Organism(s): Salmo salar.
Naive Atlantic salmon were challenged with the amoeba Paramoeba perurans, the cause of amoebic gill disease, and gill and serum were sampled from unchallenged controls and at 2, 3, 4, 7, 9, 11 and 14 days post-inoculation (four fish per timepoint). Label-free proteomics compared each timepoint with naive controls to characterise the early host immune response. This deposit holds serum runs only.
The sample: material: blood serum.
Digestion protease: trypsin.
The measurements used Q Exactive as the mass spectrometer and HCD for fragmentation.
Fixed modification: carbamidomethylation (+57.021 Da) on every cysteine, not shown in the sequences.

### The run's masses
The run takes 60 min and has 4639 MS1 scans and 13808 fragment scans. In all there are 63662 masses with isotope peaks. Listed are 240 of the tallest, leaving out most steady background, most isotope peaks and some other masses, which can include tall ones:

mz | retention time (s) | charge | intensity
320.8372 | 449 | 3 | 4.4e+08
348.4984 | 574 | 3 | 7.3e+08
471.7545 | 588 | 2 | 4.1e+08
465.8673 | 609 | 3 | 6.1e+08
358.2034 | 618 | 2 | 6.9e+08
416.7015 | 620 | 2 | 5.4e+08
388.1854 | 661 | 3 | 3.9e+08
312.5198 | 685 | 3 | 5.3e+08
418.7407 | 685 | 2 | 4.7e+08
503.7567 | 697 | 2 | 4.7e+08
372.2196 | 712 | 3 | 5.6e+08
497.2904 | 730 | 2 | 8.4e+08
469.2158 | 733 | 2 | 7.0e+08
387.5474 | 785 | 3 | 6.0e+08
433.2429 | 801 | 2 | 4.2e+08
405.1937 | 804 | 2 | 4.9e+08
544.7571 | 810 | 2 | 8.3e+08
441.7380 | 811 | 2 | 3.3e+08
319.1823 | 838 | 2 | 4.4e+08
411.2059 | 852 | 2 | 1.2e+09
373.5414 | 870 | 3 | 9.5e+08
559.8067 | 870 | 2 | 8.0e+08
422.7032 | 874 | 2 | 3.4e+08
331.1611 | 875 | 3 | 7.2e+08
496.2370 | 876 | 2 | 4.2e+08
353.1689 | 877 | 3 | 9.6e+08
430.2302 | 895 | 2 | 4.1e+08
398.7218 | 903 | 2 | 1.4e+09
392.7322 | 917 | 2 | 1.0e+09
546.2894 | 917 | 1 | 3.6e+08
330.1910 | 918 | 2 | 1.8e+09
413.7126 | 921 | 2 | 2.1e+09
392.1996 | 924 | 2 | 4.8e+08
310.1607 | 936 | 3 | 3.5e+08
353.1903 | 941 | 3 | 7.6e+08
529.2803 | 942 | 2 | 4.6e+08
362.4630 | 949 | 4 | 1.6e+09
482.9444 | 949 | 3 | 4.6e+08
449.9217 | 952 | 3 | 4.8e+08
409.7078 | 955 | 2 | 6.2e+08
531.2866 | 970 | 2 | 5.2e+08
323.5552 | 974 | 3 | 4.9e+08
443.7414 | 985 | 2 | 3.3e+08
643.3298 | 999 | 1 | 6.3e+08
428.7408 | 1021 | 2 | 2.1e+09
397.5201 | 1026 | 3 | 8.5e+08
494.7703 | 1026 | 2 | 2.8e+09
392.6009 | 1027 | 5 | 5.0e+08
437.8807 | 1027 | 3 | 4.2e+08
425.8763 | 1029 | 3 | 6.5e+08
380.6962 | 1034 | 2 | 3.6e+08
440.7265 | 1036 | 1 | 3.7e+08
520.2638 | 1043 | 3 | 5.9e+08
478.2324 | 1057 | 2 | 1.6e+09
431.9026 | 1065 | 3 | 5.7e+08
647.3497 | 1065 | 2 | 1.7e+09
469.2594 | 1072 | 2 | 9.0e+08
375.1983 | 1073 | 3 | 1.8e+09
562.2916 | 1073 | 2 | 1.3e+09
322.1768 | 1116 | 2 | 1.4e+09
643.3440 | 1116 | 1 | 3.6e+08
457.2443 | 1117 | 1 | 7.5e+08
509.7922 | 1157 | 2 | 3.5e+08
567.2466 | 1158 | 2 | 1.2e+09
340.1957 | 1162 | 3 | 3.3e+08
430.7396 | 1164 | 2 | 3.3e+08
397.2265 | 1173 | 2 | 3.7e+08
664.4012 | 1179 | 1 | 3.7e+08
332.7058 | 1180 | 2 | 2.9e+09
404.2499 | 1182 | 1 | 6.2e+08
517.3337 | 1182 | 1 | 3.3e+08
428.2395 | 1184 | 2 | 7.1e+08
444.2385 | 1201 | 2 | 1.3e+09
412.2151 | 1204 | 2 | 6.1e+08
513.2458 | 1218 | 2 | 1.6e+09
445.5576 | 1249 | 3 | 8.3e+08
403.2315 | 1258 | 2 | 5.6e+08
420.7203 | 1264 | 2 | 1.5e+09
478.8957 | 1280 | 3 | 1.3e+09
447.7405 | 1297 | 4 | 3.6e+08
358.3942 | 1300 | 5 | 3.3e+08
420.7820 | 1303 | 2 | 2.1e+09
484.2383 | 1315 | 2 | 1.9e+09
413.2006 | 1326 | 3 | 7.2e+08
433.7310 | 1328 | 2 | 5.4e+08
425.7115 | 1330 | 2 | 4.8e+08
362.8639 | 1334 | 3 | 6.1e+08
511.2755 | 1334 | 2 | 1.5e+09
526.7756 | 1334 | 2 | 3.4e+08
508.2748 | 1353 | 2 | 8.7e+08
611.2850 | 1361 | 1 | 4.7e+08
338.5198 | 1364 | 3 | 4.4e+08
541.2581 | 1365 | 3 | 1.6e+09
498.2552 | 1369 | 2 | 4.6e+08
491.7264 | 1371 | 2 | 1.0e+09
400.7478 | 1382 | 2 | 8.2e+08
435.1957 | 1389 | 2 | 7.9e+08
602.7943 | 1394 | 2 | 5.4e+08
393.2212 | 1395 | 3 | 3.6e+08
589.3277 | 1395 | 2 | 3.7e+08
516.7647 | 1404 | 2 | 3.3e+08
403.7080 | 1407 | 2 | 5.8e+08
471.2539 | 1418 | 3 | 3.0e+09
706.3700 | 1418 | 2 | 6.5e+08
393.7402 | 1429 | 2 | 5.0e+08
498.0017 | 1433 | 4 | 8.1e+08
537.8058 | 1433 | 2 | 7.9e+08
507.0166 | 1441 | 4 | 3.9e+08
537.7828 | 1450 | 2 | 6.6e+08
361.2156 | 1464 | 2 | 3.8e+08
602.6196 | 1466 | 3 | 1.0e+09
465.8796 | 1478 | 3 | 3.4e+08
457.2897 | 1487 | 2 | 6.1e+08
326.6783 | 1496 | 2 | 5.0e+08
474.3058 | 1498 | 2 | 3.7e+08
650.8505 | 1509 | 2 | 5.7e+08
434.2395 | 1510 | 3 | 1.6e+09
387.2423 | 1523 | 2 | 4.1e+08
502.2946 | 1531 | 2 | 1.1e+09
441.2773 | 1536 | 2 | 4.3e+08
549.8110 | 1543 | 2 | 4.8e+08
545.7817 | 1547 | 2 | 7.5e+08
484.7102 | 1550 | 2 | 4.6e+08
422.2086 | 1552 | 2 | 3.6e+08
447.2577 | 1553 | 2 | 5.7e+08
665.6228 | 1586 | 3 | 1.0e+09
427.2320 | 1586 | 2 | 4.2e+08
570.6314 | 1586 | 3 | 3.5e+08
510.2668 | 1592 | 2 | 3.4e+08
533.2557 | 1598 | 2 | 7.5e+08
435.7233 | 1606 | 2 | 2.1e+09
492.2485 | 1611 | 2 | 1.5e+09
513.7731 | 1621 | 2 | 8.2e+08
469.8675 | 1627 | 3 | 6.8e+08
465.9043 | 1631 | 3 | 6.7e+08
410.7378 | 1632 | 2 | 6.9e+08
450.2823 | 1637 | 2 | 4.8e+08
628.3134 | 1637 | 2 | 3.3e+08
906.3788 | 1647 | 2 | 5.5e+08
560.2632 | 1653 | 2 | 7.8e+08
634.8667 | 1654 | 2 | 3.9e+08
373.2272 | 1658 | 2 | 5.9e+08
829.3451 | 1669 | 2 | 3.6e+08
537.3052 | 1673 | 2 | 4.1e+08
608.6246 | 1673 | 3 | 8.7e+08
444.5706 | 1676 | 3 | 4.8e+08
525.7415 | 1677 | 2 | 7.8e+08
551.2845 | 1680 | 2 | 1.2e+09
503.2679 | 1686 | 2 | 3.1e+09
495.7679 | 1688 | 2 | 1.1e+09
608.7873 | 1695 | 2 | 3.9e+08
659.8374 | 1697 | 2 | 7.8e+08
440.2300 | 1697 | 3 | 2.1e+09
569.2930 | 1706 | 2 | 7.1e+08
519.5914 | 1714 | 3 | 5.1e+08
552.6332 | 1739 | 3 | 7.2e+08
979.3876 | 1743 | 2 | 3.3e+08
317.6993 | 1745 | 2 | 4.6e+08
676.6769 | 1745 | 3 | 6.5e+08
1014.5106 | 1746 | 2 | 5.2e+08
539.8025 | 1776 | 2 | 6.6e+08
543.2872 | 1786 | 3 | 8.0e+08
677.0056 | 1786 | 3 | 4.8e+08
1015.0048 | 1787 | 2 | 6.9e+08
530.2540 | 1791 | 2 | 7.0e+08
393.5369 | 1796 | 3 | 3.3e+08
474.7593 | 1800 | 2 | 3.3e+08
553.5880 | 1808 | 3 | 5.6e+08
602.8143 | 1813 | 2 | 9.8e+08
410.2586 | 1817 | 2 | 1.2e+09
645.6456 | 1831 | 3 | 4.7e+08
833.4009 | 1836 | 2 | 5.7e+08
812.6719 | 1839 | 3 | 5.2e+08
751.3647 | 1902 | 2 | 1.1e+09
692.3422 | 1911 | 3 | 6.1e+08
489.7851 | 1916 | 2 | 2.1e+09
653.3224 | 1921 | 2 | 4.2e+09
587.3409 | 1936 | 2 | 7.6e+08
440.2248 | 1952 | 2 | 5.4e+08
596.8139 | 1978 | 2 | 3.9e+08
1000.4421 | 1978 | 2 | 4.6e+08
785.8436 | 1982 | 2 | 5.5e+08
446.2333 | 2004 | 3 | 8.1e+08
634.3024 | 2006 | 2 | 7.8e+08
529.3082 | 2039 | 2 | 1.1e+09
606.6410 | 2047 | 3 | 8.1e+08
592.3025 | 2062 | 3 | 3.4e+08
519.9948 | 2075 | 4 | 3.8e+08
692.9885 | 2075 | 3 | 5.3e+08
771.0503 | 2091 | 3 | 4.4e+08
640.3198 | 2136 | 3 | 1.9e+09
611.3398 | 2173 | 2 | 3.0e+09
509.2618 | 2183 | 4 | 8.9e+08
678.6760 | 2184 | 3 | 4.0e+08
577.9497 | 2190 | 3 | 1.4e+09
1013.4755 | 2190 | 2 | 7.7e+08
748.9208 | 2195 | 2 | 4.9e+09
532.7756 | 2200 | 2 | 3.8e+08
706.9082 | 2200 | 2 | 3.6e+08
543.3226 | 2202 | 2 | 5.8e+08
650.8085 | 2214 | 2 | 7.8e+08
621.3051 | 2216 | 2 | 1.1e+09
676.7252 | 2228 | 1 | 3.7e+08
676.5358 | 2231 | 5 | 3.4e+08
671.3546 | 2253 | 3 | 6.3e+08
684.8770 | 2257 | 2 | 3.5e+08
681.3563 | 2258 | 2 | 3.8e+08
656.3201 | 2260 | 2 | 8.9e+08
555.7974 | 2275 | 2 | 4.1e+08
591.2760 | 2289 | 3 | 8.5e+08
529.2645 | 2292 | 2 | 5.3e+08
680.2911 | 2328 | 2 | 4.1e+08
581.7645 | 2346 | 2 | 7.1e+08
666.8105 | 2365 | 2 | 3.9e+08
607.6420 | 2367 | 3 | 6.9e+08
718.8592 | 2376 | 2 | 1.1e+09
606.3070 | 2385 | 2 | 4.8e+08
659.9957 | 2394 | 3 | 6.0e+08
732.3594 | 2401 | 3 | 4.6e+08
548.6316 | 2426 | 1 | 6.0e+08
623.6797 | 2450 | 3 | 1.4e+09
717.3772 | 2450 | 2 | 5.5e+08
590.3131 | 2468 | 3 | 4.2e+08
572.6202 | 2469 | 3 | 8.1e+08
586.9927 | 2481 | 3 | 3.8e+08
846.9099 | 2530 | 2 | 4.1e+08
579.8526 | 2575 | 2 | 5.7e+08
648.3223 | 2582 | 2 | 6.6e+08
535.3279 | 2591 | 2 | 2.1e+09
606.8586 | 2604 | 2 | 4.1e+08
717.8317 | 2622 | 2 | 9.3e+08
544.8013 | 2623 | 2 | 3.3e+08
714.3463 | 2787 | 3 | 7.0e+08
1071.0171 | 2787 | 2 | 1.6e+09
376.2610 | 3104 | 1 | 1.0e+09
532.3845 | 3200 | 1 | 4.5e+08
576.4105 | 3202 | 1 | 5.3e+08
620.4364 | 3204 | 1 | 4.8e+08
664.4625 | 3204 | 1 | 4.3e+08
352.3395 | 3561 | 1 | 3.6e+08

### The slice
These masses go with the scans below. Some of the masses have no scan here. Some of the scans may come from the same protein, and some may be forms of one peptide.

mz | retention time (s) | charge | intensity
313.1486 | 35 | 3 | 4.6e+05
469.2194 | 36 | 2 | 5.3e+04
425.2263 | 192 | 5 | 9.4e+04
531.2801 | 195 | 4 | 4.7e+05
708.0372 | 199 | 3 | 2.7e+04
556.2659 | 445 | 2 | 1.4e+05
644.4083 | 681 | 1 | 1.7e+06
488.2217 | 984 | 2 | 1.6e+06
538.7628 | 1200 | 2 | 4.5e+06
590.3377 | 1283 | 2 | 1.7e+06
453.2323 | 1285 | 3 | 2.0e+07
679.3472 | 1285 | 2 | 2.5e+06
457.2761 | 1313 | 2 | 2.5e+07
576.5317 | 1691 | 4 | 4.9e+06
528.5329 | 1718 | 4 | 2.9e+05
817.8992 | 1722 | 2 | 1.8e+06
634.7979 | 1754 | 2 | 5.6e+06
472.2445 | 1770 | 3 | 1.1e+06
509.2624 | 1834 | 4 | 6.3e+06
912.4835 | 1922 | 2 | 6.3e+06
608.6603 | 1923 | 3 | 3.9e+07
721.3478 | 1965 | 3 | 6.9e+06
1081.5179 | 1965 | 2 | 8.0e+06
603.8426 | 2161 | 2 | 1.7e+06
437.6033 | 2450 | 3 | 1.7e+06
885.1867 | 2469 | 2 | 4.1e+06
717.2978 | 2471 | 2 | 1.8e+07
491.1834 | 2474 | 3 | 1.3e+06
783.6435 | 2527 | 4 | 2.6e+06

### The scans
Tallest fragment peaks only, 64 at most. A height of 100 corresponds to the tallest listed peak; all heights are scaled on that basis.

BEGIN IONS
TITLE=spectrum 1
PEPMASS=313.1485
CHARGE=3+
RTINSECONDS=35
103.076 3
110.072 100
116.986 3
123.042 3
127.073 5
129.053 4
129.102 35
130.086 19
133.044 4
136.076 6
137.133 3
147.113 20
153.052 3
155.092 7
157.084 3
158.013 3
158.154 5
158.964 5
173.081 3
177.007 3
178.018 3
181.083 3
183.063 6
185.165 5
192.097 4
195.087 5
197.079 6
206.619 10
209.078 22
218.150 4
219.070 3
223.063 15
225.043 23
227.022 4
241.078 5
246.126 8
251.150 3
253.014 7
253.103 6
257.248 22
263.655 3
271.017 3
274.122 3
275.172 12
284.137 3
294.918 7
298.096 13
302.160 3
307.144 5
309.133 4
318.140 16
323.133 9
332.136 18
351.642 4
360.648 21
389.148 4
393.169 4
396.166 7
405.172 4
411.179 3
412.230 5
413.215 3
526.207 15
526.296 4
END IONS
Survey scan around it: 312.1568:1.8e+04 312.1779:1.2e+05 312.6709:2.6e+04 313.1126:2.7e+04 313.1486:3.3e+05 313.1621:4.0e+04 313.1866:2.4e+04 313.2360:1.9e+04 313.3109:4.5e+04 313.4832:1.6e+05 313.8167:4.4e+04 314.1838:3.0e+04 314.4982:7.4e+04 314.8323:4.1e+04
Interpretation: HCLDHGAK, confident
From: Phosphoglycerate kinase (pgk1, B5DFX8)
Identified fragments: imm(H) at 110.072 | y1-H2O+ at 129.102 | b6++ at 360.648 | y1+ at 147.113 | y1-NH3+ at 130.086 | b5++ at 332.136 | b4+ at 526.207 | b2+ at 298.096 | y3+ at 275.172 | y4++ at 206.619 | b5-H2O++ at 323.133 | CL-CO internal at 246.126 | b7++ at 396.166 | parent-H2O+++ at 307.144 | HG internal at 195.087 | y4+ at 412.230 | b3-H2O+ at 393.169 | b6-H2O++ at 351.642 | imm(C(cam)) at 133.044 | CLD internal at 389.148 | y2+ at 218.150 | b3+ at 411.179 | CL internal at 274.122

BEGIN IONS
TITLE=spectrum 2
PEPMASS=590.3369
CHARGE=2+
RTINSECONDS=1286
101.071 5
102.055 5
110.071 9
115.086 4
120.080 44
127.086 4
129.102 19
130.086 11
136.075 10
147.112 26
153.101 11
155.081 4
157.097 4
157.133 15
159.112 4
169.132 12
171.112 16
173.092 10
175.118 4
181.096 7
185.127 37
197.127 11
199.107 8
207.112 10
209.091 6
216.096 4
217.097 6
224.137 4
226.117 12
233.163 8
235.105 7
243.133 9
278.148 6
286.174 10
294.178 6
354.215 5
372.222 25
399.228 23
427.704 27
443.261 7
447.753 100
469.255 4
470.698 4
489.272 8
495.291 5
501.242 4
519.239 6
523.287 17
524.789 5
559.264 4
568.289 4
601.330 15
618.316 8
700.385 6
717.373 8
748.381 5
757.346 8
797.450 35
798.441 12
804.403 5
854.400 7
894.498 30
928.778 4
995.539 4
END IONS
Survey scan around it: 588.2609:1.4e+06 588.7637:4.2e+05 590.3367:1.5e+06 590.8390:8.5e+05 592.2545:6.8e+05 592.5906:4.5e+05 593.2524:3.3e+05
Interpretation: IATPPVSAAPQK, confident
From: Proteoglycan 4 isoform X1 (LOC106584136, A0A1S3PA95)
Identified fragments: y9++ at 447.753 | b2+ at 185.127 | y8+ at 797.450 | y9+ at 894.498 | y1+ at 147.112 | y3+ at 372.222 | y8++ at 399.228 | y1-H2O+ at 129.102 | PPVSAA internal at 523.287 | TP-CO internal at 171.112 | y6+ at 601.330 | a2+ at 157.133 | PQ internal at 226.117 | PV-CO internal at 169.132 | PV internal at 197.127 | y1-NH3+ at 130.086 | b3+ at 286.174 | AT internal at 173.092 | TP internal at 199.107 | y10-H2O++ at 489.272 | TP-H2O internal at 181.096 | y4+ at 443.261 | PPV internal at 294.178 | y11-H2O++ at 524.789 | imm(Q) at 101.071 | y10+ at 995.539 | AT-H2O internal at 155.081

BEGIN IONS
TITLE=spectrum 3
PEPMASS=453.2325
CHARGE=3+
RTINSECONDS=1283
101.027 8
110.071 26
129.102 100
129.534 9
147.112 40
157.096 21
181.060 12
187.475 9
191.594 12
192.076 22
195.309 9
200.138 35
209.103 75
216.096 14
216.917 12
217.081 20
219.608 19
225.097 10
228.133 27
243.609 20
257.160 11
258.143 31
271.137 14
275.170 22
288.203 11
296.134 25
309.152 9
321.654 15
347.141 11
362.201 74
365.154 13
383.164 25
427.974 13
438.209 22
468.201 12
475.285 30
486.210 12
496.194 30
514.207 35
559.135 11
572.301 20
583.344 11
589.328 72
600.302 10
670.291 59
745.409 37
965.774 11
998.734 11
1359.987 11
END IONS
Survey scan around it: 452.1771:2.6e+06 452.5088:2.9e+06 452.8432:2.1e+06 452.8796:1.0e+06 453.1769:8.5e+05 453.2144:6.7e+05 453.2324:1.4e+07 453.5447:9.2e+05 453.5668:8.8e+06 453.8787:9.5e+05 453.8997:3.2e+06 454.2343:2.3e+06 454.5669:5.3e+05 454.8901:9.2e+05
Interpretation: AHSSMVGVNLSQK, confident
From: Phosphoglycerate kinase (pgk1, B5DFX8)
Identified fragments: y1-H2O+ at 129.102 | b2+ at 209.103 | y3+ at 362.201 | y5+ at 589.328 | b7+ at 670.291 | y1+ at 147.112 | y7+ at 745.409 | b5+ at 514.207 | NL-CO internal at 200.138 | y2-NH3+ at 258.143 | y4+ at 475.285 | b5-H2O+ at 496.194 | NL internal at 228.133 | imm(H) at 110.071 | b4+ at 383.164 | b3+ at 296.134 | y2+ at 275.170 | VG internal at 157.096 | y5-NH3+ at 572.301 | GVN internal at 271.137 | SQ internal at 216.096 | b4-H2O+ at 365.154 | a5+ at 486.210 | y2-H2O+ at 257.160 | HS internal at 225.097

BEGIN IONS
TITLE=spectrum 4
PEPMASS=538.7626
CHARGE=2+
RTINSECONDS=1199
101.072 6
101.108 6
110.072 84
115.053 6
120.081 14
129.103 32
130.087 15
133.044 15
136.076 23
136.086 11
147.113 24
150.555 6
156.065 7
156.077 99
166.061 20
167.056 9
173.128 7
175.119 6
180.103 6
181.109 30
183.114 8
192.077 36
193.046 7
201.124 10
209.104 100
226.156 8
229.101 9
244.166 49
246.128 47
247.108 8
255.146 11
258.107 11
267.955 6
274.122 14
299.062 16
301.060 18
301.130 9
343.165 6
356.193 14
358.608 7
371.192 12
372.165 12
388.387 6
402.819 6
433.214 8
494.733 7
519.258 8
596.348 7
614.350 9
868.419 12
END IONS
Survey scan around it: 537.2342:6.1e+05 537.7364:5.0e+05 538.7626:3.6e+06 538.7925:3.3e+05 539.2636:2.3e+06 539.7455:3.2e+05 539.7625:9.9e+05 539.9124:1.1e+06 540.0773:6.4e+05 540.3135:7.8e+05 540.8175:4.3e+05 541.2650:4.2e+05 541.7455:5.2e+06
Interpretation: AHYSVYTVH, confident
From: Proteoglycan 4 isoform X1 (LOC106584136, A0A1S3PA95)
Identified fragments: b2+ at 209.104 | y1+ at 156.077 | imm(H) at 110.072 | a2+ at 181.109 | imm(Y) at 136.076 | y3+ at 356.193 | b3+ at 372.165 | y7+ at 868.419 | y2+ at 255.146 | TV internal at 201.124 | HY internal at 301.130 | y4+ at 519.258 | TV-H2O internal at 183.114 | TV-CO internal at 173.128

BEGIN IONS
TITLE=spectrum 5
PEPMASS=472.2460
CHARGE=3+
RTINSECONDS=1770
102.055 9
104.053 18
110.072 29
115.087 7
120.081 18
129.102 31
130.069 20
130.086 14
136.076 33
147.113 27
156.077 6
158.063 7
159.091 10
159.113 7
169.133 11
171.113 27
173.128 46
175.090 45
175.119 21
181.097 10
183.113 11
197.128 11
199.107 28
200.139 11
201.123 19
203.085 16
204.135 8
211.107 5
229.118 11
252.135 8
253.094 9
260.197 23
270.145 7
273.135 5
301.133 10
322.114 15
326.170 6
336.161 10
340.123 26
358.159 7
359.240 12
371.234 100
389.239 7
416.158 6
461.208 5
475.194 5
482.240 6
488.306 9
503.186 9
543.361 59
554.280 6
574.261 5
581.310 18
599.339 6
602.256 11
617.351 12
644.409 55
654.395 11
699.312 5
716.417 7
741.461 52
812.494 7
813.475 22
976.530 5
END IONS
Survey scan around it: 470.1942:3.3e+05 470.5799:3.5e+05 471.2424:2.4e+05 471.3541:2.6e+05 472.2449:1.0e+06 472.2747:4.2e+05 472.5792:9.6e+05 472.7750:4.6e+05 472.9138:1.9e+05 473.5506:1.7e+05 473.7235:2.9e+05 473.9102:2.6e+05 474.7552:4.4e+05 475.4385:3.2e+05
Interpretation: VSDHYPVEVELK, confident
From: Deoxyribonuclease-1 isoform X1 (LOC106583694, A0ABM3DRH1)
Identified fragments: y3-H2O+ at 371.234 | imm(Y) at 136.076 | y1-H2O+ at 129.102 | imm(H) at 110.072 | y1+ at 147.113 | SDH internal at 340.123 | y2+ at 260.197 | y7+ at 813.475 | SDH-H2O internal at 322.114 | y1-NH3+ at 130.086 | y5+ at 617.351 | b5+ at 602.256 | imm(E) at 102.055 | y4+ at 488.306 | SDHY internal at 503.186 | y6+ at 716.417 | EVE internal at 358.159 | a2+ at 159.113 | y3+ at 389.239 | DHY internal at 416.158 | y5-H2O+ at 599.339 | PVEVE internal at 554.280 | PVE internal at 326.170 | y8+ at 976.530 | a5+ at 574.261 | b6+ at 699.312
Likely also present: MAPTALALR [z=2] - y1+ at 175.119 | b2+ at 203.085 | y3+ at 359.240 | y5+ at 543.361 | y6+ at 644.409 | y7+ at 741.461 | y8+ at 812.494

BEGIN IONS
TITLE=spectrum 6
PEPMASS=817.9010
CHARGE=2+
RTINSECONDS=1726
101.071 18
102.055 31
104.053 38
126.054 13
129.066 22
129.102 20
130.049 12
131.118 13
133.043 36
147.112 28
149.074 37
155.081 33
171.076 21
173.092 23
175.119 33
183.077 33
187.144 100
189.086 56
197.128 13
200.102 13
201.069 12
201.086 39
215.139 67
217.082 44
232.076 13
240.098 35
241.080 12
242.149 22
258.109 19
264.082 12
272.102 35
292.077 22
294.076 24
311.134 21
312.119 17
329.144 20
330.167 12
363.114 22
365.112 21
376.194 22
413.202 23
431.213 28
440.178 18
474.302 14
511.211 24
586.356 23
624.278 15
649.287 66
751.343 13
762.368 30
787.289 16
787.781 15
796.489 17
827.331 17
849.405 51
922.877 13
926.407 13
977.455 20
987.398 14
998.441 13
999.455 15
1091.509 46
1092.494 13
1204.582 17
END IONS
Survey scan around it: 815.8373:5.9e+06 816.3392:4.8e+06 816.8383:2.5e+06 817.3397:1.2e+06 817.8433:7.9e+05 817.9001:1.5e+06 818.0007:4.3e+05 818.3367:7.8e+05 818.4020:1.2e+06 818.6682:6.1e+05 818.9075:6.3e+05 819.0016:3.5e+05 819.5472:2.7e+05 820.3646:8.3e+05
Interpretation: TLTDINQSLGTDNSR, confident
From: Proteoglycan 4 isoform X1 (LOC106584136, A0A1S3PA95)
Identified fragments: a2+ at 187.144 | b2+ at 215.139 | y6+ at 649.287 | y8+ at 849.405 | y10+ at 1091.509 | y1+ at 175.119 | y7+ at 762.368 | b4+ at 431.213 | b4-H2O+ at 413.202 | y3+ at 376.194 | y9+ at 977.455 | imm(Q) at 101.071 | y11+ at 1204.582 | b2-H2O+ at 197.128 | LTD internal at 330.167

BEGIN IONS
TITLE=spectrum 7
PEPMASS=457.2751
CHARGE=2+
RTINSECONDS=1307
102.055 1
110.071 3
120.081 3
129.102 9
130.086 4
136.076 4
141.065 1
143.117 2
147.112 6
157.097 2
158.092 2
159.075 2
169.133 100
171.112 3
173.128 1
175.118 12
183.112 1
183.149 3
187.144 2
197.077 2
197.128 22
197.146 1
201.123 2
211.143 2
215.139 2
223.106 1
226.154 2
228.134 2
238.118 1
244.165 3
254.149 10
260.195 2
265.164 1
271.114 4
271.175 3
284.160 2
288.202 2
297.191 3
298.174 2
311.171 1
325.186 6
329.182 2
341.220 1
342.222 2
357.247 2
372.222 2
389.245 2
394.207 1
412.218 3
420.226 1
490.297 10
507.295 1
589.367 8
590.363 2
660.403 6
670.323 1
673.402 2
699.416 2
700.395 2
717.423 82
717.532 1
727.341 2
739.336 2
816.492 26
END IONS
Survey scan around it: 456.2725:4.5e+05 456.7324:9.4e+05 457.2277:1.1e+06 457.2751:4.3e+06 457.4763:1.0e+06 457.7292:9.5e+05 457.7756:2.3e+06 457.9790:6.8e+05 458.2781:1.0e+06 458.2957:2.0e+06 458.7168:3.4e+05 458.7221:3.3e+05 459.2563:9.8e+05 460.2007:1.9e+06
Interpretation: PVGAVTTLR, confident
From: Proteoglycan 4 isoform X1 (LOC106584136, A0A1S3PA95)
Identified fragments: a2+ at 169.133 | y7+ at 717.423 | y8+ at 816.492 | b2+ at 197.128 | y1+ at 175.118 | y4+ at 490.297 | b3+ at 254.149 | VG-CO internal at 129.102 | y5+ at 589.367 | y6+ at 660.403 | b4+ at 325.186 | a4+ at 297.191 | AV internal at 171.112 | y2-NH3+ at 271.175 | y7-NH3+ at 700.395 | VGA internal at 228.134 | VG internal at 157.097 | y1-NH3+ at 158.092 | TL-CO internal at 187.144 | VT internal at 201.123 | y7-H2O+ at 699.416 | AV-CO internal at 143.117 | y2+ at 288.202 | y3-NH3+ at 372.222 | TL internal at 215.139 | y3+ at 389.245 | GAVT internal at 329.182 | a3+ at 226.154 | VT-H2O internal at 183.112 | b6-H2O+ at 507.295 | VT-CO internal at 173.128

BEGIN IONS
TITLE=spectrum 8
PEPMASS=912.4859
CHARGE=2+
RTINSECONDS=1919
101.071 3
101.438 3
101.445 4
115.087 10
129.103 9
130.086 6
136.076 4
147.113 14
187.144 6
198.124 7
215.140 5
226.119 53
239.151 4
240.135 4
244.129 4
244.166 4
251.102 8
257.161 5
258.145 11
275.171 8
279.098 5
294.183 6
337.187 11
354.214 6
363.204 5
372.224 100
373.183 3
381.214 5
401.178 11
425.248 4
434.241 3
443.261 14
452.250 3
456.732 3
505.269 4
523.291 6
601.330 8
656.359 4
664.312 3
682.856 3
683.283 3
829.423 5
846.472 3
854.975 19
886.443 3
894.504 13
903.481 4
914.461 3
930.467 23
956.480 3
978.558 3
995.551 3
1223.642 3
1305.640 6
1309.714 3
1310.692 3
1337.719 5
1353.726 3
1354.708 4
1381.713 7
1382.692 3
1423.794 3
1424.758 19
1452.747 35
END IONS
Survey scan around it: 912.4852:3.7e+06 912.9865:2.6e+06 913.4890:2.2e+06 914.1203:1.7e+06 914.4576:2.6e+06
Against scan 2, this peptide measures about 644.30 Da heavier. The peaks in common include that scan's y1+, y3+, y4+, y6+, y9+ and y10+. Shifted by that mass: that scan's b2+ to 829.423 (b7+ here), b3+ to 930.467 (b8+ here).
Interpretation: DERPFIATPPVSAAPQK, confident
From: Proteoglycan 4 isoform X1 (LOC106584136, A0A1S3PA95)
Identified fragments: y3+ at 372.224 | PQ internal at 226.119 | b14+ at 1452.747 | b8+ at 930.467 | y16++ at 854.975 | a14+ at 1424.758 | y4+ at 443.261 | y1+ at 147.113 | y9+ at 894.504 | b3+ at 401.178 | y2-NH3+ at 258.145 | y1-H2O+ at 129.103 | y6+ at 601.330 | y2+ at 275.171 | PQ-CO internal at 198.124 | b13+ at 1381.713 | y3-H2O+ at 354.214 | y1-NH3+ at 130.086 | PPVSAA internal at 523.291 | PPV internal at 294.183 | y2-H2O+ at 257.161 | PPVS internal at 381.214 | b7+ at 829.423 | parent-H2O++ at 903.481 | y4-H2O+ at 425.248 | AAP internal at 240.135 | PPVSA internal at 452.250 | y14+ at 1423.794 | b11+ at 1223.642 | y13-NH3+ at 1309.714 | y10+ at 995.551 | imm(Q) at 101.071 | b8-H2O++ at 456.732 | a3+ at 373.183

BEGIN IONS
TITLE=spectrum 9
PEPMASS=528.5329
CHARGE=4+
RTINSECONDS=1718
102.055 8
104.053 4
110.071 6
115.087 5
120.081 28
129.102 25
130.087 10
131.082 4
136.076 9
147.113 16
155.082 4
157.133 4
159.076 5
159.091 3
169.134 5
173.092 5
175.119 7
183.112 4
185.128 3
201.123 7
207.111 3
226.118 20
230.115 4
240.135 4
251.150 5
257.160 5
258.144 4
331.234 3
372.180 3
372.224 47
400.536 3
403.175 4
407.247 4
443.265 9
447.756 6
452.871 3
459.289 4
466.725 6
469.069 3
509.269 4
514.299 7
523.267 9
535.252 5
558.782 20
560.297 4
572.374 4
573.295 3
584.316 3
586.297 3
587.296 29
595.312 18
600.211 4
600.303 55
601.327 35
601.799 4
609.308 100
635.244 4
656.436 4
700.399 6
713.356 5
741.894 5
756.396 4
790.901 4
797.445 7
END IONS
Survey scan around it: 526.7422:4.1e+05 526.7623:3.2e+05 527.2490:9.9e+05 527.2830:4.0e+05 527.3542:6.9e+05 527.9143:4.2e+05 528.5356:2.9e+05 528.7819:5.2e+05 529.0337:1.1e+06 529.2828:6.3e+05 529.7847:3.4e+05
Against scan 8, the neutral mass is about 287.15 Da heavier. The peaks in common include scan 8's y1+, y3+, y4+ and y6+.
Interpretation: MRDERPFIATPPVSAAPQK, confident
From: Proteoglycan 4 isoform X1 (LOC106584136, A0A1S3PA95)
Identified fragments: b10++ at 609.308 | b10-H2O++ at 600.303 | y3+ at 372.224 | y6+ at 601.327 | imm(F) at 120.081 | y1-H2O+ at 129.102 | PQ internal at 226.118 | b9++ at 558.782 | y1+ at 147.113 | y1-NH3+ at 130.087 | y4+ at 443.265 | b8++ at 523.267 | imm(E) at 102.055 | y5+ at 514.299 | y8+ at 797.445 | y7+ at 700.399 | b7++ at 466.725 | y9++ at 447.756 | SA internal at 159.076 | AT internal at 173.092 | y2-H2O+ at 257.160 | y2-NH3+ at 258.144 | AT-H2O internal at 155.082 | b3+ at 403.175 | imm(M) at 104.053 | IA-CO internal at 157.133 | b5+++ at 230.115 | b14-NH3++ at 790.901 | SA-CO internal at 131.082 | AAP internal at 240.135 | IA internal at 185.128

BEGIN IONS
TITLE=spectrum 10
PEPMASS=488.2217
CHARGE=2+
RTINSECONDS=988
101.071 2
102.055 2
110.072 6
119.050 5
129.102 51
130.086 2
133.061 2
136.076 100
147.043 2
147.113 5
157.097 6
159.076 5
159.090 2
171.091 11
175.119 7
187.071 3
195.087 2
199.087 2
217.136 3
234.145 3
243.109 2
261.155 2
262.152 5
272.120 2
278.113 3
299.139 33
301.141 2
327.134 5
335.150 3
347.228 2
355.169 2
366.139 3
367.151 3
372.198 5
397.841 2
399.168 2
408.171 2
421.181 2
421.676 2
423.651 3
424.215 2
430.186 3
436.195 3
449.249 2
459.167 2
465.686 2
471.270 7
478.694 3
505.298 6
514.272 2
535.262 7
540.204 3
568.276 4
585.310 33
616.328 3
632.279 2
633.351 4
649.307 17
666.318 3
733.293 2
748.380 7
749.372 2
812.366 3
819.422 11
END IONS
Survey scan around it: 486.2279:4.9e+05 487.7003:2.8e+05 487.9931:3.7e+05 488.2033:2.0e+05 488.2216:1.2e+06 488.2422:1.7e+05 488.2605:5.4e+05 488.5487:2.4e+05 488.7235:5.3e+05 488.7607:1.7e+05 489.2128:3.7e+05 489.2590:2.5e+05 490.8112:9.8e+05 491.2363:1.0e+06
Interpretation: YYNVNM(+15.99)R, confident
From: Proteoglycan 4 isoform X1 (LOC106584136, A0A1S3PA95)
Identified fragments: imm(Y) at 136.076 | y5-CH4SO+ at 585.310 | a2+ at 299.139 | y5+ at 649.307 | y1+ at 175.119 | y4+ at 535.262 | b2+ at 327.134 | y3-CH4SO+ at 372.198 | y3+ at 436.195 | y6+ at 812.366 | YN internal at 278.113 | y5-NH3+ at 632.279

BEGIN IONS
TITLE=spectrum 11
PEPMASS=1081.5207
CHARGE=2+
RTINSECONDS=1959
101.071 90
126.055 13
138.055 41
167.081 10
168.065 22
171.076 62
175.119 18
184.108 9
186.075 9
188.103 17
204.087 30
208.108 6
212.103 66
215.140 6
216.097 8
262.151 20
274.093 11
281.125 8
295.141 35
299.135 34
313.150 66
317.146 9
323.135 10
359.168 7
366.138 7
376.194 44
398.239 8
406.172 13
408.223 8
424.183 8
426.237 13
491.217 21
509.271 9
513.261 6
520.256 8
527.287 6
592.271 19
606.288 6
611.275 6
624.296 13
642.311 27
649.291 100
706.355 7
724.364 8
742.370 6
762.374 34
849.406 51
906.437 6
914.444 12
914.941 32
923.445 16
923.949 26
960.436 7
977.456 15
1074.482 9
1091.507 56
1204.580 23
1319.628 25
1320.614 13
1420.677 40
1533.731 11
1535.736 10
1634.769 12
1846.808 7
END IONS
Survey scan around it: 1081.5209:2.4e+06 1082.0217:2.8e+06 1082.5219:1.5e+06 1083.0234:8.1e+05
Compared with scan 6, this peptide measures about 527.24 Da heavier. Recurring here: that scan's y1+, y3+, y6+, y7+, y8+, y9+, y10+ and y11+. Shifted by that mass: that scan's b2+ to 742.370 (b7+ here).
Interpretation: STQPNTLTDINQSLGTDNSR, confident
From: Proteoglycan 4 isoform X1 (LOC106584136, A0A1S3PA95)
Identified fragments: y6+ at 649.291 | imm(Q) at 101.071 | PN internal at 212.103 | PNT internal at 313.150 | b2-H2O+ at 171.076 | y10+ at 1091.507 | y8+ at 849.406 | y3+ at 376.194 | y13+ at 1420.677 | PNT-H2O internal at 295.141 | y7+ at 762.374 | b3-H2O+ at 299.135 | y17-NH3++ at 914.941 | PNTLTD internal at 642.311 | y17++ M+1 at 923.949 | y12+ at 1319.628 | y11+ at 1204.580 | y4+ at 491.217 | y2+ at 262.151 | y5+ at 592.271 | y1+ at 175.119 | NT-CO internal at 188.103 | y17++ at 923.445 | y9+ at 977.456 | PNTL internal at 426.237 | y17-H2O++ at 914.444 | y15+ at 1634.769 | y14+ at 1533.731 | y10-NH3+ at 1074.482 | b3+ at 317.146 | PN-CO internal at 184.108 | b7-H2O+ at 724.364 | NT internal at 216.097 | y3-NH3+ at 359.168 | y9-NH3+ at 960.436 | b7+ at 742.370 | b6-H2O+ at 611.275 | TL internal at 215.140

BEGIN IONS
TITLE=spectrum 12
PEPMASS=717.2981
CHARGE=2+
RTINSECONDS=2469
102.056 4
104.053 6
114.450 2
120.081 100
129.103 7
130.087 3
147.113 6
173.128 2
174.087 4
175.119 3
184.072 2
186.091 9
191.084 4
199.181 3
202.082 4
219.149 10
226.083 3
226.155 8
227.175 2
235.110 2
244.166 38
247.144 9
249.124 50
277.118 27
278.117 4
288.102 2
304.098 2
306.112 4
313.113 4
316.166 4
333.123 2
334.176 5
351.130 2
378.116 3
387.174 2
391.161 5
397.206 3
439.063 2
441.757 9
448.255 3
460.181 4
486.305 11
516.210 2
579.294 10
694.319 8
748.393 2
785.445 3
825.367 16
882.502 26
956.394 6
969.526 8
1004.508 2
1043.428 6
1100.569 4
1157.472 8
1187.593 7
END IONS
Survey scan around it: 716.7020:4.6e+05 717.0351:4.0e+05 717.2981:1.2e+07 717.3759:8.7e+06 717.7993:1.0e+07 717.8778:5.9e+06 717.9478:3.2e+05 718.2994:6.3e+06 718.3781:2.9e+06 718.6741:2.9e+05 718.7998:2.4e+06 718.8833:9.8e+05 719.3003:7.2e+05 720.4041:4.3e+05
Interpretation: FENSMMDMGFPK, confident
From: Proteoglycan 4 isoform X1 (LOC106584136, A0A1S3PA95)
Identified fragments: imm(F) at 120.081 | a2+ at 249.124 | y2+ at 244.166 | b2+ at 277.118 | y7+ at 825.367 | y5+ at 579.294 | y2-H2O+ at 226.155 | y10+ at 1157.472 | y6+ at 694.319 | y1-H2O+ at 129.103 | y9+ at 1043.428 | y1+ at 147.113 | imm(M) at 104.053 | y8+ at 956.394 | b3+ at 391.161 | b4-H2O+ at 460.181 | imm(E) at 102.056 | NS internal at 202.082 | NS-CO internal at 174.087 | y4+ at 448.255 | y1-NH3+ at 130.087 | MMD internal at 378.116 | NSM internal at 333.123 | DMG internal at 304.098 | NS-H2O internal at 184.072
Likely also present: VFSMSPGLEPLTR [z=2] - y1+ at 175.119 | b2+ at 247.144 | b3+ at 334.176 | y4+ at 486.305 | y7+ at 785.445 | y8+ at 882.502 | y10+ at 1100.569

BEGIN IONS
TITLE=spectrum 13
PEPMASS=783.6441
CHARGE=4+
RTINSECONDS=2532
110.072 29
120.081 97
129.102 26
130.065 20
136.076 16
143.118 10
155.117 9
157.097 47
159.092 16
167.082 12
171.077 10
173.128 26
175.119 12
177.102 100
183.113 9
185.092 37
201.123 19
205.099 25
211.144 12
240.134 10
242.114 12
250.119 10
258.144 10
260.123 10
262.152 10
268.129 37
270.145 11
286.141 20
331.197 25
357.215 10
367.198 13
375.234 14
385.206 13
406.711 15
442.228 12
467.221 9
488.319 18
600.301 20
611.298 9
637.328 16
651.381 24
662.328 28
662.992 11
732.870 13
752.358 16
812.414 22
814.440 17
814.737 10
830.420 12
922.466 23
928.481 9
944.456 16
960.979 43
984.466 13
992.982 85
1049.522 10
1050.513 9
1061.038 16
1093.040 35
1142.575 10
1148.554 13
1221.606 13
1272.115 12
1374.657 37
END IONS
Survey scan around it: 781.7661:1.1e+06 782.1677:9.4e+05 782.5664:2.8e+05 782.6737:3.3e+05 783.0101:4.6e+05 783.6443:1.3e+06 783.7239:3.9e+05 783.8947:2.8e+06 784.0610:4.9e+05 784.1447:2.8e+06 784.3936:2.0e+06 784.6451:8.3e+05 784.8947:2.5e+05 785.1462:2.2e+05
Interpretation: GFPSTVTSAVSIPTHM(+15.99)KPEGYNYYLLSR, confident
From: Proteoglycan 4 isoform X1 (LOC106584136, A0A1S3PA95)
Identified fragments: a2+ at 177.102 | imm(F) at 120.081 | y16++ at 992.982 | PS-CO internal at 157.097 | y16-CH4SO++ at 960.979 | PST-H2O internal at 268.129 | y11+ at 1374.657 | PS internal at 185.092 | y18++ at 1093.040 | imm(H) at 110.072 | y16+++ at 662.328 | TV-CO internal at 173.128 | b2+ at 205.099 | y5+ at 651.381 | PST internal at 286.141 | TV internal at 201.123 | y4+ at 488.319 | y6+ at 814.440 | imm(Y) at 136.076 | y15++ at 944.456 | y18-CH4SO++ at 1061.038 | y3+ at 375.234 | b15-H2O++ at 732.870 | y21++ at 1221.606 | PSTV internal at 385.206 | y16-NH3++ at 984.466 | y9+ at 1148.554 | TSA-H2O internal at 242.114 | IP internal at 211.144 | PS-H2O internal at 167.082 | y22++ at 1272.115 | y1+ at 175.119 | SAV-H2O internal at 240.134 | SAV internal at 258.144 | y2+ at 262.152 | y17++ at 1049.522 | y21+++ at 814.737 | y19++ at 1142.575 | TSA internal at 260.123 | TV-H2O internal at 183.113 | PTHM(+15.99)K internal at 611.298 | y7+ at 928.481

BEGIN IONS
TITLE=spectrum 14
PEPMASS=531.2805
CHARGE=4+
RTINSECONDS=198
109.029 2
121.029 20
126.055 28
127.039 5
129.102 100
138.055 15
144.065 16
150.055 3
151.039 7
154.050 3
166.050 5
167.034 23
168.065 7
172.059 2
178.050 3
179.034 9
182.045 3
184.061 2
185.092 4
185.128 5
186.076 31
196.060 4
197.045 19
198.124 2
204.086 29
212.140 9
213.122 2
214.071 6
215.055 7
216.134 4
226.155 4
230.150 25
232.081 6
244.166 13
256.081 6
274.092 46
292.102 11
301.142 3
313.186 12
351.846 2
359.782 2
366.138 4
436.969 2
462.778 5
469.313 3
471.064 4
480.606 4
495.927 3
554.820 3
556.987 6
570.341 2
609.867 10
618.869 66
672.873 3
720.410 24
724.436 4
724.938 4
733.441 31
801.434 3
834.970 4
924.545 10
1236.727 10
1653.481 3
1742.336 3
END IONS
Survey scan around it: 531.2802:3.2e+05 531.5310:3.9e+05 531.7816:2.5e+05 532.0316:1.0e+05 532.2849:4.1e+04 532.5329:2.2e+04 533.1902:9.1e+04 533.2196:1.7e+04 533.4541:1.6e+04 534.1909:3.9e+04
Interpretation: TKPSKPTEKPKPK, carrying O-linked sugar of composition HexNAc1Hex1NeuAc1 (+656.228 Da) at an undetermined site, fairly confident
From: Proteoglycan 4 isoform X1 (LOC106584136, A0A1S3PA95)
Identified fragments: y1-H2O+ at 129.102 | y11++ at 618.869 | NeuAc-H2O at 274.092 | Y0++ at 733.441 | HexNAc-H2O at 186.076 | HexNAc at 204.086 | b2+ at 230.150 | HexNAc fragment at 144.065 | HexNAc fragment at 138.055 | y2+ at 244.166 | KPS internal at 313.186 | NeuAc at 292.102 | y11-H2O++ at 609.867 | y11+ at 1236.727 | y8+ at 924.545 | b2-H2O+ at 212.140 | HexNAc-2H2O at 168.065 | Y1+++ at 556.987 | y8++ at 462.778 | SK internal at 216.134 | Y1++ at 834.970 | PS internal at 185.092 | HexHexNAc at 366.138 | y2-H2O+ at 226.155 | y4+ at 469.313 | y10++ at 570.341 | SK-H2O internal at 198.124 | b2-NH3+ at 213.122

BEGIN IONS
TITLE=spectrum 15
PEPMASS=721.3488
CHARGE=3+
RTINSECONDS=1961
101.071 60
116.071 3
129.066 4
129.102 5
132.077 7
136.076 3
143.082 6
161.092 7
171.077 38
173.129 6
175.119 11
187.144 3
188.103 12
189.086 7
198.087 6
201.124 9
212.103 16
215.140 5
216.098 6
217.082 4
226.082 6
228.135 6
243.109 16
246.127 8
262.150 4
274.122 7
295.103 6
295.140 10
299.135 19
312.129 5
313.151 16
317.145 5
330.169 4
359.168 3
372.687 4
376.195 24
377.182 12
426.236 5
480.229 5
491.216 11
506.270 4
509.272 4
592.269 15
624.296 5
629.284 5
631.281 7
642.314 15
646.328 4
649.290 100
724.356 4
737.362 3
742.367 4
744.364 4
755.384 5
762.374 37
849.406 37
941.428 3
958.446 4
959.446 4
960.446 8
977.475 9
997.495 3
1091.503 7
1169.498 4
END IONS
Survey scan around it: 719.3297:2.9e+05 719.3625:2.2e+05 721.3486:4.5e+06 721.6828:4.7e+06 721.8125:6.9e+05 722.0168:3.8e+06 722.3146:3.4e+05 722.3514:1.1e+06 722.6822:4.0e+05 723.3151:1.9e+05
The same neutral mass as scan 11, at another charge and at about the same time. The peaks in common include that scan's y3+, y4+, y5+, y6+, y7+, y8+, y9+ and y10+.
Interpretation: STQPNTLTDINQSLGTDNSR, confident
From: Proteoglycan 4 isoform X1 (LOC106584136, A0A1S3PA95)
Identified fragments: y6+ at 649.290 | imm(Q) at 101.071 | b2-H2O+ at 171.077 | y7+ at 762.374 | y8+ at 849.406 | y3+ at 376.195 | b3-H2O+ at 299.135 | PNT internal at 313.151 | PN internal at 212.103 | NQ internal at 243.109 | y5+ at 592.269 | NT-CO internal at 188.103 | y4+ at 491.216 | y1+ at 175.119 | PNT-H2O internal at 295.140 | SL internal at 201.124 | y9+ at 977.475 | y9-NH3+ at 960.446 | y6-H2O+ at 631.281 | y10+ at 1091.503 | b2+ at 189.086 | a2+ at 161.092 | NT internal at 216.098 | NT-H2O internal at 198.087 | SL-CO internal at 173.129 | IN internal at 228.135 | b3+ at 317.145 | y9-H2O++ at 480.229 | PNTL internal at 426.236 | b6+ at 629.284 | TL internal at 215.140 | b7-H2O+ at 724.356 | y9-H2O+ at 959.446 | y7-H2O+ at 744.364 | b9+ at 958.446 | TD internal at 217.082 | y2+ at 262.150 | b7+ at 742.367 | y7-H2O++ at 372.687 | b9-NH3+ at 941.428 | TL-CO internal at 187.144 | y3-NH3+ at 359.168

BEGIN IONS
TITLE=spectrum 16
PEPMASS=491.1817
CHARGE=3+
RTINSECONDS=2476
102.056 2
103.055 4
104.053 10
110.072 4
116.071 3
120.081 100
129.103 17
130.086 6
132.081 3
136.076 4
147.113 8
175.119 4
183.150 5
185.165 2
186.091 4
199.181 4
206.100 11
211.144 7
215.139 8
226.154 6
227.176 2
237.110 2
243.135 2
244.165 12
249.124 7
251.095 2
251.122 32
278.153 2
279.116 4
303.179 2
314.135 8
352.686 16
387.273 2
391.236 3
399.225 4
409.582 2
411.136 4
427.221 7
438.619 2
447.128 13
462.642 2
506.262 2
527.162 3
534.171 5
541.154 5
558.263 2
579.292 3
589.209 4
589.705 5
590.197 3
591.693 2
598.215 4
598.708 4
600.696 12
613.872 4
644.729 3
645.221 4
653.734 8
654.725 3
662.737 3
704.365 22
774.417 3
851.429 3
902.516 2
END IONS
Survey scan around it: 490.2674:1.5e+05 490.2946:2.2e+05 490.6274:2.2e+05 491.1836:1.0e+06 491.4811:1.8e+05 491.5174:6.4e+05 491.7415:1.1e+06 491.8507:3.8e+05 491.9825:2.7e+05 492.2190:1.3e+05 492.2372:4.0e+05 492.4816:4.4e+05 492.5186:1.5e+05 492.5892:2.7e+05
Compared with scan 12, the neutral mass is about 37.94 Da heavier. Shared peaks include scan 12's y1+, y2+ and y5+.
Interpretation: FENSMMDMGFPK with a calcium ion in place of two protons (+37.947 Da) (unlocalised), fairly confident
From: Proteoglycan 4 isoform X1 (LOC106584136, A0A1S3PA95)
Identified fragments: imm(F) at 120.081 | y1-H2O+ at 129.103 | y2+ at 244.165 | imm(M) at 104.053 | y1+ at 147.113 | y11-H2O++ at 653.734 | a2+ at 249.124 | y2-H2O+ at 226.154 | y1-NH3+ at 130.086 | y10-NH3++ at 589.705 | y10++ at 598.215 | y10-H2O++ at 589.209 | y5+ at 579.292 | y11++ at 662.737 | y3+ at 391.236 | imm(E) at 102.056

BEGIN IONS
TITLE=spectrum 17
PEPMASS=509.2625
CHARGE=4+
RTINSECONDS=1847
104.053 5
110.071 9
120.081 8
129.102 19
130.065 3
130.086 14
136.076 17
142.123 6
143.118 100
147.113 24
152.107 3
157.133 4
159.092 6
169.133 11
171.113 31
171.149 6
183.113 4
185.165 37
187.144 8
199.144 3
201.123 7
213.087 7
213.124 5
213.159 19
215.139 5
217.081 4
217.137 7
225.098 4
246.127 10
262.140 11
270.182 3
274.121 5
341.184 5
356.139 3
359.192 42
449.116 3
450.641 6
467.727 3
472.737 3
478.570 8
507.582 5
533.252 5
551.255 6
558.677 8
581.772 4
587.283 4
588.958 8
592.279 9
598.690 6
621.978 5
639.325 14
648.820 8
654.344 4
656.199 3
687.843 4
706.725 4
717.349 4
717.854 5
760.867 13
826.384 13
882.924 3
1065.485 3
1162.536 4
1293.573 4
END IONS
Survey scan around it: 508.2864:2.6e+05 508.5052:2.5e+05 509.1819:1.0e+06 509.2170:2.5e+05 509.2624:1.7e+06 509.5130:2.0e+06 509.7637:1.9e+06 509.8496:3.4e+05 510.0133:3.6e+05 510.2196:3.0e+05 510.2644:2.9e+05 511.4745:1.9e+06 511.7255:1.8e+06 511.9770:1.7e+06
Interpretation: AVVLMSHLGRPDGNPMPDK, confident
From: Phosphoglycerate kinase (pgk1, B5DFX8)
Identified fragments: a2+ at 143.118 | y3+ at 359.192 | VL-CO internal at 185.165 | b2+ at 171.113 | y1+ at 147.113 | VL internal at 213.159 | y1-H2O+ at 129.102 | y1-NH3+ at 130.086 | y15++ at 826.384 | y14++ at 760.867 | y2+ at 262.140 | imm(H) at 110.071 | y11++ at 592.279 | y13+++ at 478.570 | y12++ at 648.820 | y16+++ at 588.958 | PD internal at 213.087 | VV-CO internal at 171.149 | y15+++ at 551.255 | y3-H2O+ at 341.184 | y14+++ at 507.582 | imm(M) at 104.053 | y17+++ at 621.978 | y13++ M+1 at 717.854 | SH internal at 225.098 | y5+ at 587.283 | y13++ at 717.349 | MSH internal at 356.139 | VV internal at 199.144 | y16++ at 882.924 | b3+ at 270.182

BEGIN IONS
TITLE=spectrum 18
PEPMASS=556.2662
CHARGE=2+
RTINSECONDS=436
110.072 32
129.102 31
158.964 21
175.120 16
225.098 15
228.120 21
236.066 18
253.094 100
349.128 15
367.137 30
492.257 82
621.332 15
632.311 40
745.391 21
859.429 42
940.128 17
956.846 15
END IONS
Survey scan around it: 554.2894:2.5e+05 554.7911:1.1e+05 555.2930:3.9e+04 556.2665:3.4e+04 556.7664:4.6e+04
Interpretation: DHNITNNQR, fairly confident
From: Phosphoglycerate kinase (pgk1, B5DFX8)
Identified fragments: b2+ at 253.094 | y7+ at 859.429 | y5+ at 632.311 | imm(H) at 110.072 | b3+ at 367.137 | y6+ at 745.391 | y1+ at 175.120 | a2+ at 225.098 | b3-H2O+ at 349.128

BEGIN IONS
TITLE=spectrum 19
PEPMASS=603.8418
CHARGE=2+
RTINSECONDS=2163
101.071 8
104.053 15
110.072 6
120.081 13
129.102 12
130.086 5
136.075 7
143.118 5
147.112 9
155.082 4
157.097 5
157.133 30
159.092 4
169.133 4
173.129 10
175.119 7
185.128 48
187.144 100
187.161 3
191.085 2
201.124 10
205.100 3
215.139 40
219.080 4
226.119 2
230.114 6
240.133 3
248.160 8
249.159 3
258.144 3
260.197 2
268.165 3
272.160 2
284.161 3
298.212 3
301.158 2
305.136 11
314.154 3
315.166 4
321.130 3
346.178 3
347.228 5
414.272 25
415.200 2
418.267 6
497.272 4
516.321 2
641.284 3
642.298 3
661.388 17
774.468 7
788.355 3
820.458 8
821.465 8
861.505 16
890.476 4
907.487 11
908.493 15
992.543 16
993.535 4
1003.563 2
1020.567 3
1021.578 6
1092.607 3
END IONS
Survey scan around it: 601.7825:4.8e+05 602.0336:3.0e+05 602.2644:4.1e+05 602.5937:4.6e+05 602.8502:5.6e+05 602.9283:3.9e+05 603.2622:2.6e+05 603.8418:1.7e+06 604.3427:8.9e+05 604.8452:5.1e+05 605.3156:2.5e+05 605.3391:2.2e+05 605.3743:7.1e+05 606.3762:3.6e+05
Interpretation: TLMSLGSVAVTK, confident
From: Transgelin (LOC106612633, A0A1S3SYN1)
Identified fragments: a2+ at 187.144 | b2+ at 215.139 | y7+ at 661.388 | y9+ at 861.505 | y10+ at 992.543 | imm(M) at 104.053 | y1-H2O+ at 129.102 | SL-CO internal at 173.129 | SL internal at 201.124 | y1+ at 147.112 | y2+ at 248.160 | y8+ at 774.468 | y4+ at 418.267 | y3+ at 347.228 | y1-NH3+ at 130.086 | GSVA internal at 315.166 | MS internal at 219.080 | SLG internal at 258.144 | SLG-H2O internal at 240.133 | b3+ at 346.178 | AVT internal at 272.160 | b4-H2O+ at 415.200 | MS-CO internal at 191.085
Likely also present: IALSGTFTPGIK [z=2] - b2+ at 185.128 | y2+ at 260.197 | b3+ at 298.212 | y4+ at 414.272 | y8+ at 820.458 | y9+ at 907.487 | y10+ at 1020.567

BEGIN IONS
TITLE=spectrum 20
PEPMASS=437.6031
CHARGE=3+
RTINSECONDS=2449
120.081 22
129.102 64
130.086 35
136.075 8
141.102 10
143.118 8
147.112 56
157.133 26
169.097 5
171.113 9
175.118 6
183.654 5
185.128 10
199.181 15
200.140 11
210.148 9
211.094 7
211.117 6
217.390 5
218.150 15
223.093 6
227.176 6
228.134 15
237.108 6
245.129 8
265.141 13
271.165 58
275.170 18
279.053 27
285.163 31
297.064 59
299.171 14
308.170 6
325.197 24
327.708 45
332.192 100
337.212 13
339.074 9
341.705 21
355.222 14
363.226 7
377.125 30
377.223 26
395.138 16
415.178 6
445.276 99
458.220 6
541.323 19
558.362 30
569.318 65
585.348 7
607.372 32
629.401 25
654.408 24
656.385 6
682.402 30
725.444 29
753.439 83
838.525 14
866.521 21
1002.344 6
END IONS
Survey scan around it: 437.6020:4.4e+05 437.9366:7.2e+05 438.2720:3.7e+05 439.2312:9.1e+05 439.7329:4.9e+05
Interpretation: PARPFLAILGGAK, confident
From: Phosphoglycerate kinase (pgk1, B5DFX8)
Identified fragments: y4+ at 332.192 | y5+ at 445.276 | b7+ at 753.439 | b5+ at 569.318 | y1-H2O+ at 129.102 | y1+ at 147.112 | y1-NH3+ at 130.086 | y12++ at 607.372 | b5++ at 285.163 | y6+ at 558.362 | b6+ at 682.402 | a7+ at 725.444 | LA-CO internal at 157.133 | b7++ at 377.223 | y7+ at 629.401 | b3+ at 325.197 | a6+ at 654.408 | imm(F) at 120.081 | b8+ at 866.521 | b6++ at 341.705 | a5+ at 541.323 | y3+ at 275.170 | y2+ at 218.150 | IL-CO internal at 199.181 | LGG internal at 228.134 | LGGA internal at 299.171 | a8+ at 838.525 | y2-H2O+ at 200.140 | LA internal at 185.128 | a2+ at 141.102 | LG internal at 171.113 | PF internal at 245.129 | LG-CO internal at 143.118 | b3-NH3+ at 308.170 | IL internal at 227.176 | b2+ at 169.097

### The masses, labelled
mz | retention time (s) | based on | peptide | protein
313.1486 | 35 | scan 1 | HCLDHGAK | pgk1
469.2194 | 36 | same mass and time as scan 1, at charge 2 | HCLDHGAK | pgk1
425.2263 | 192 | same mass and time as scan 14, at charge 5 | TKPSKPTEKPKPK, carrying O-linked sugar of composition HexNAc1Hex1NeuAc1 (+656.228 Da) at an undetermined site | Proteoglycan 4 isoform X1 (A0A1S3PA95)
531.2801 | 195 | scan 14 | TKPSKPTEKPKPK plus O-linked sugar of composition HexNAc1Hex1NeuAc1 (+656.228 Da), site not determined | Proteoglycan 4 isoform X1 (A0A1S3PA95)
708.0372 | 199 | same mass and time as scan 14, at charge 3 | TKPSKPTEKPKPK and O-linked sugar of composition HexNAc1Hex1NeuAc1 (+656.228 Da), position not fixed by the fragments | Proteoglycan 4 isoform X1 (A0A1S3PA95)
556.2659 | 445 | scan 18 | DHNITNNQR | pgk1
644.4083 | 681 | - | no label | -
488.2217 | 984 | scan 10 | YYNVNM(+15.99)R | Proteoglycan 4 isoform X1 (A0A1S3PA95)
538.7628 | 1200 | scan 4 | AHYSVYTVH | Proteoglycan 4 isoform X1 (A0A1S3PA95)
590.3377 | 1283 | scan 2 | IATPPVSAAPQK | Proteoglycan 4 isoform X1 (A0A1S3PA95)
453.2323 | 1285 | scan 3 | AHSSMVGVNLSQK | pgk1
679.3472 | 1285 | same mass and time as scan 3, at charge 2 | AHSSMVGVNLSQK | pgk1
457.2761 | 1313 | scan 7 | PVGAVTTLR | Proteoglycan 4 isoform X1 (A0A1S3PA95)
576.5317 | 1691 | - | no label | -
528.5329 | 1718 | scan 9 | MRDERPFIATPPVSAAPQK | Proteoglycan 4 isoform X1 (A0A1S3PA95)
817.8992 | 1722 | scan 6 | TLTDINQSLGTDNSR | Proteoglycan 4 isoform X1 (A0A1S3PA95)
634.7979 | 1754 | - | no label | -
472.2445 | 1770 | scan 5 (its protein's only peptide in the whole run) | VSDHYPVEVELK | Deoxyribonuclease-1 isoform X1 (A0ABM3DRH1) (rests on one peptide)
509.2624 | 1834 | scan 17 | AVVLMSHLGRPDGNPMPDK | pgk1
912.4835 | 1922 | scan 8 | DERPFIATPPVSAAPQK | Proteoglycan 4 isoform X1 (A0A1S3PA95)
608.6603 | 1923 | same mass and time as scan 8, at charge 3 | DERPFIATPPVSAAPQK | Proteoglycan 4 isoform X1 (A0A1S3PA95)
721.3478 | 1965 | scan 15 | STQPNTLTDINQSLGTDNSR | Proteoglycan 4 isoform X1 (A0A1S3PA95)
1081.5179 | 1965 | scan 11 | STQPNTLTDINQSLGTDNSR | Proteoglycan 4 isoform X1 (A0A1S3PA95)
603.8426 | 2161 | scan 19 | TLMSLGSVAVTK | Transgelin (A0A1S3SYN1)
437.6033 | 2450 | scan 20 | PARPFLAILGGAK | pgk1
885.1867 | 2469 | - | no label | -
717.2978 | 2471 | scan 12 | FENSMMDMGFPK | Proteoglycan 4 isoform X1 (A0A1S3PA95)
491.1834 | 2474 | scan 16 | FENSMMDMGFPK + a calcium ion in place of two protons (+37.947 Da) (site open) | Proteoglycan 4 isoform X1 (A0A1S3PA95)
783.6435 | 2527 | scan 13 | GFPSTVTSAVSIPTHM(+15.99)KPEGYNYYLLSR | Proteoglycan 4 isoform X1 (A0A1S3PA95)

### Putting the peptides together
- Scans 1, 3, 17, 18 and 20: 5 peptides of Phosphoglycerate kinase (pgk1, B5DFX8). These scans cover residues 31-39, 49-75, 172-184 and 204-216 of its 417 residues.
- Scans 2, 4, 6, 7, 8, 9, 10, 11, 12, 13, 14, 15 and 16: 11 peptides of Proteoglycan 4 isoform X1 (LOC106584136, A0A1S3PA95). These scans cover residues 469-501, 518-526, 587-598, 653-661, 684-711 and 714-737 of its 756 residues.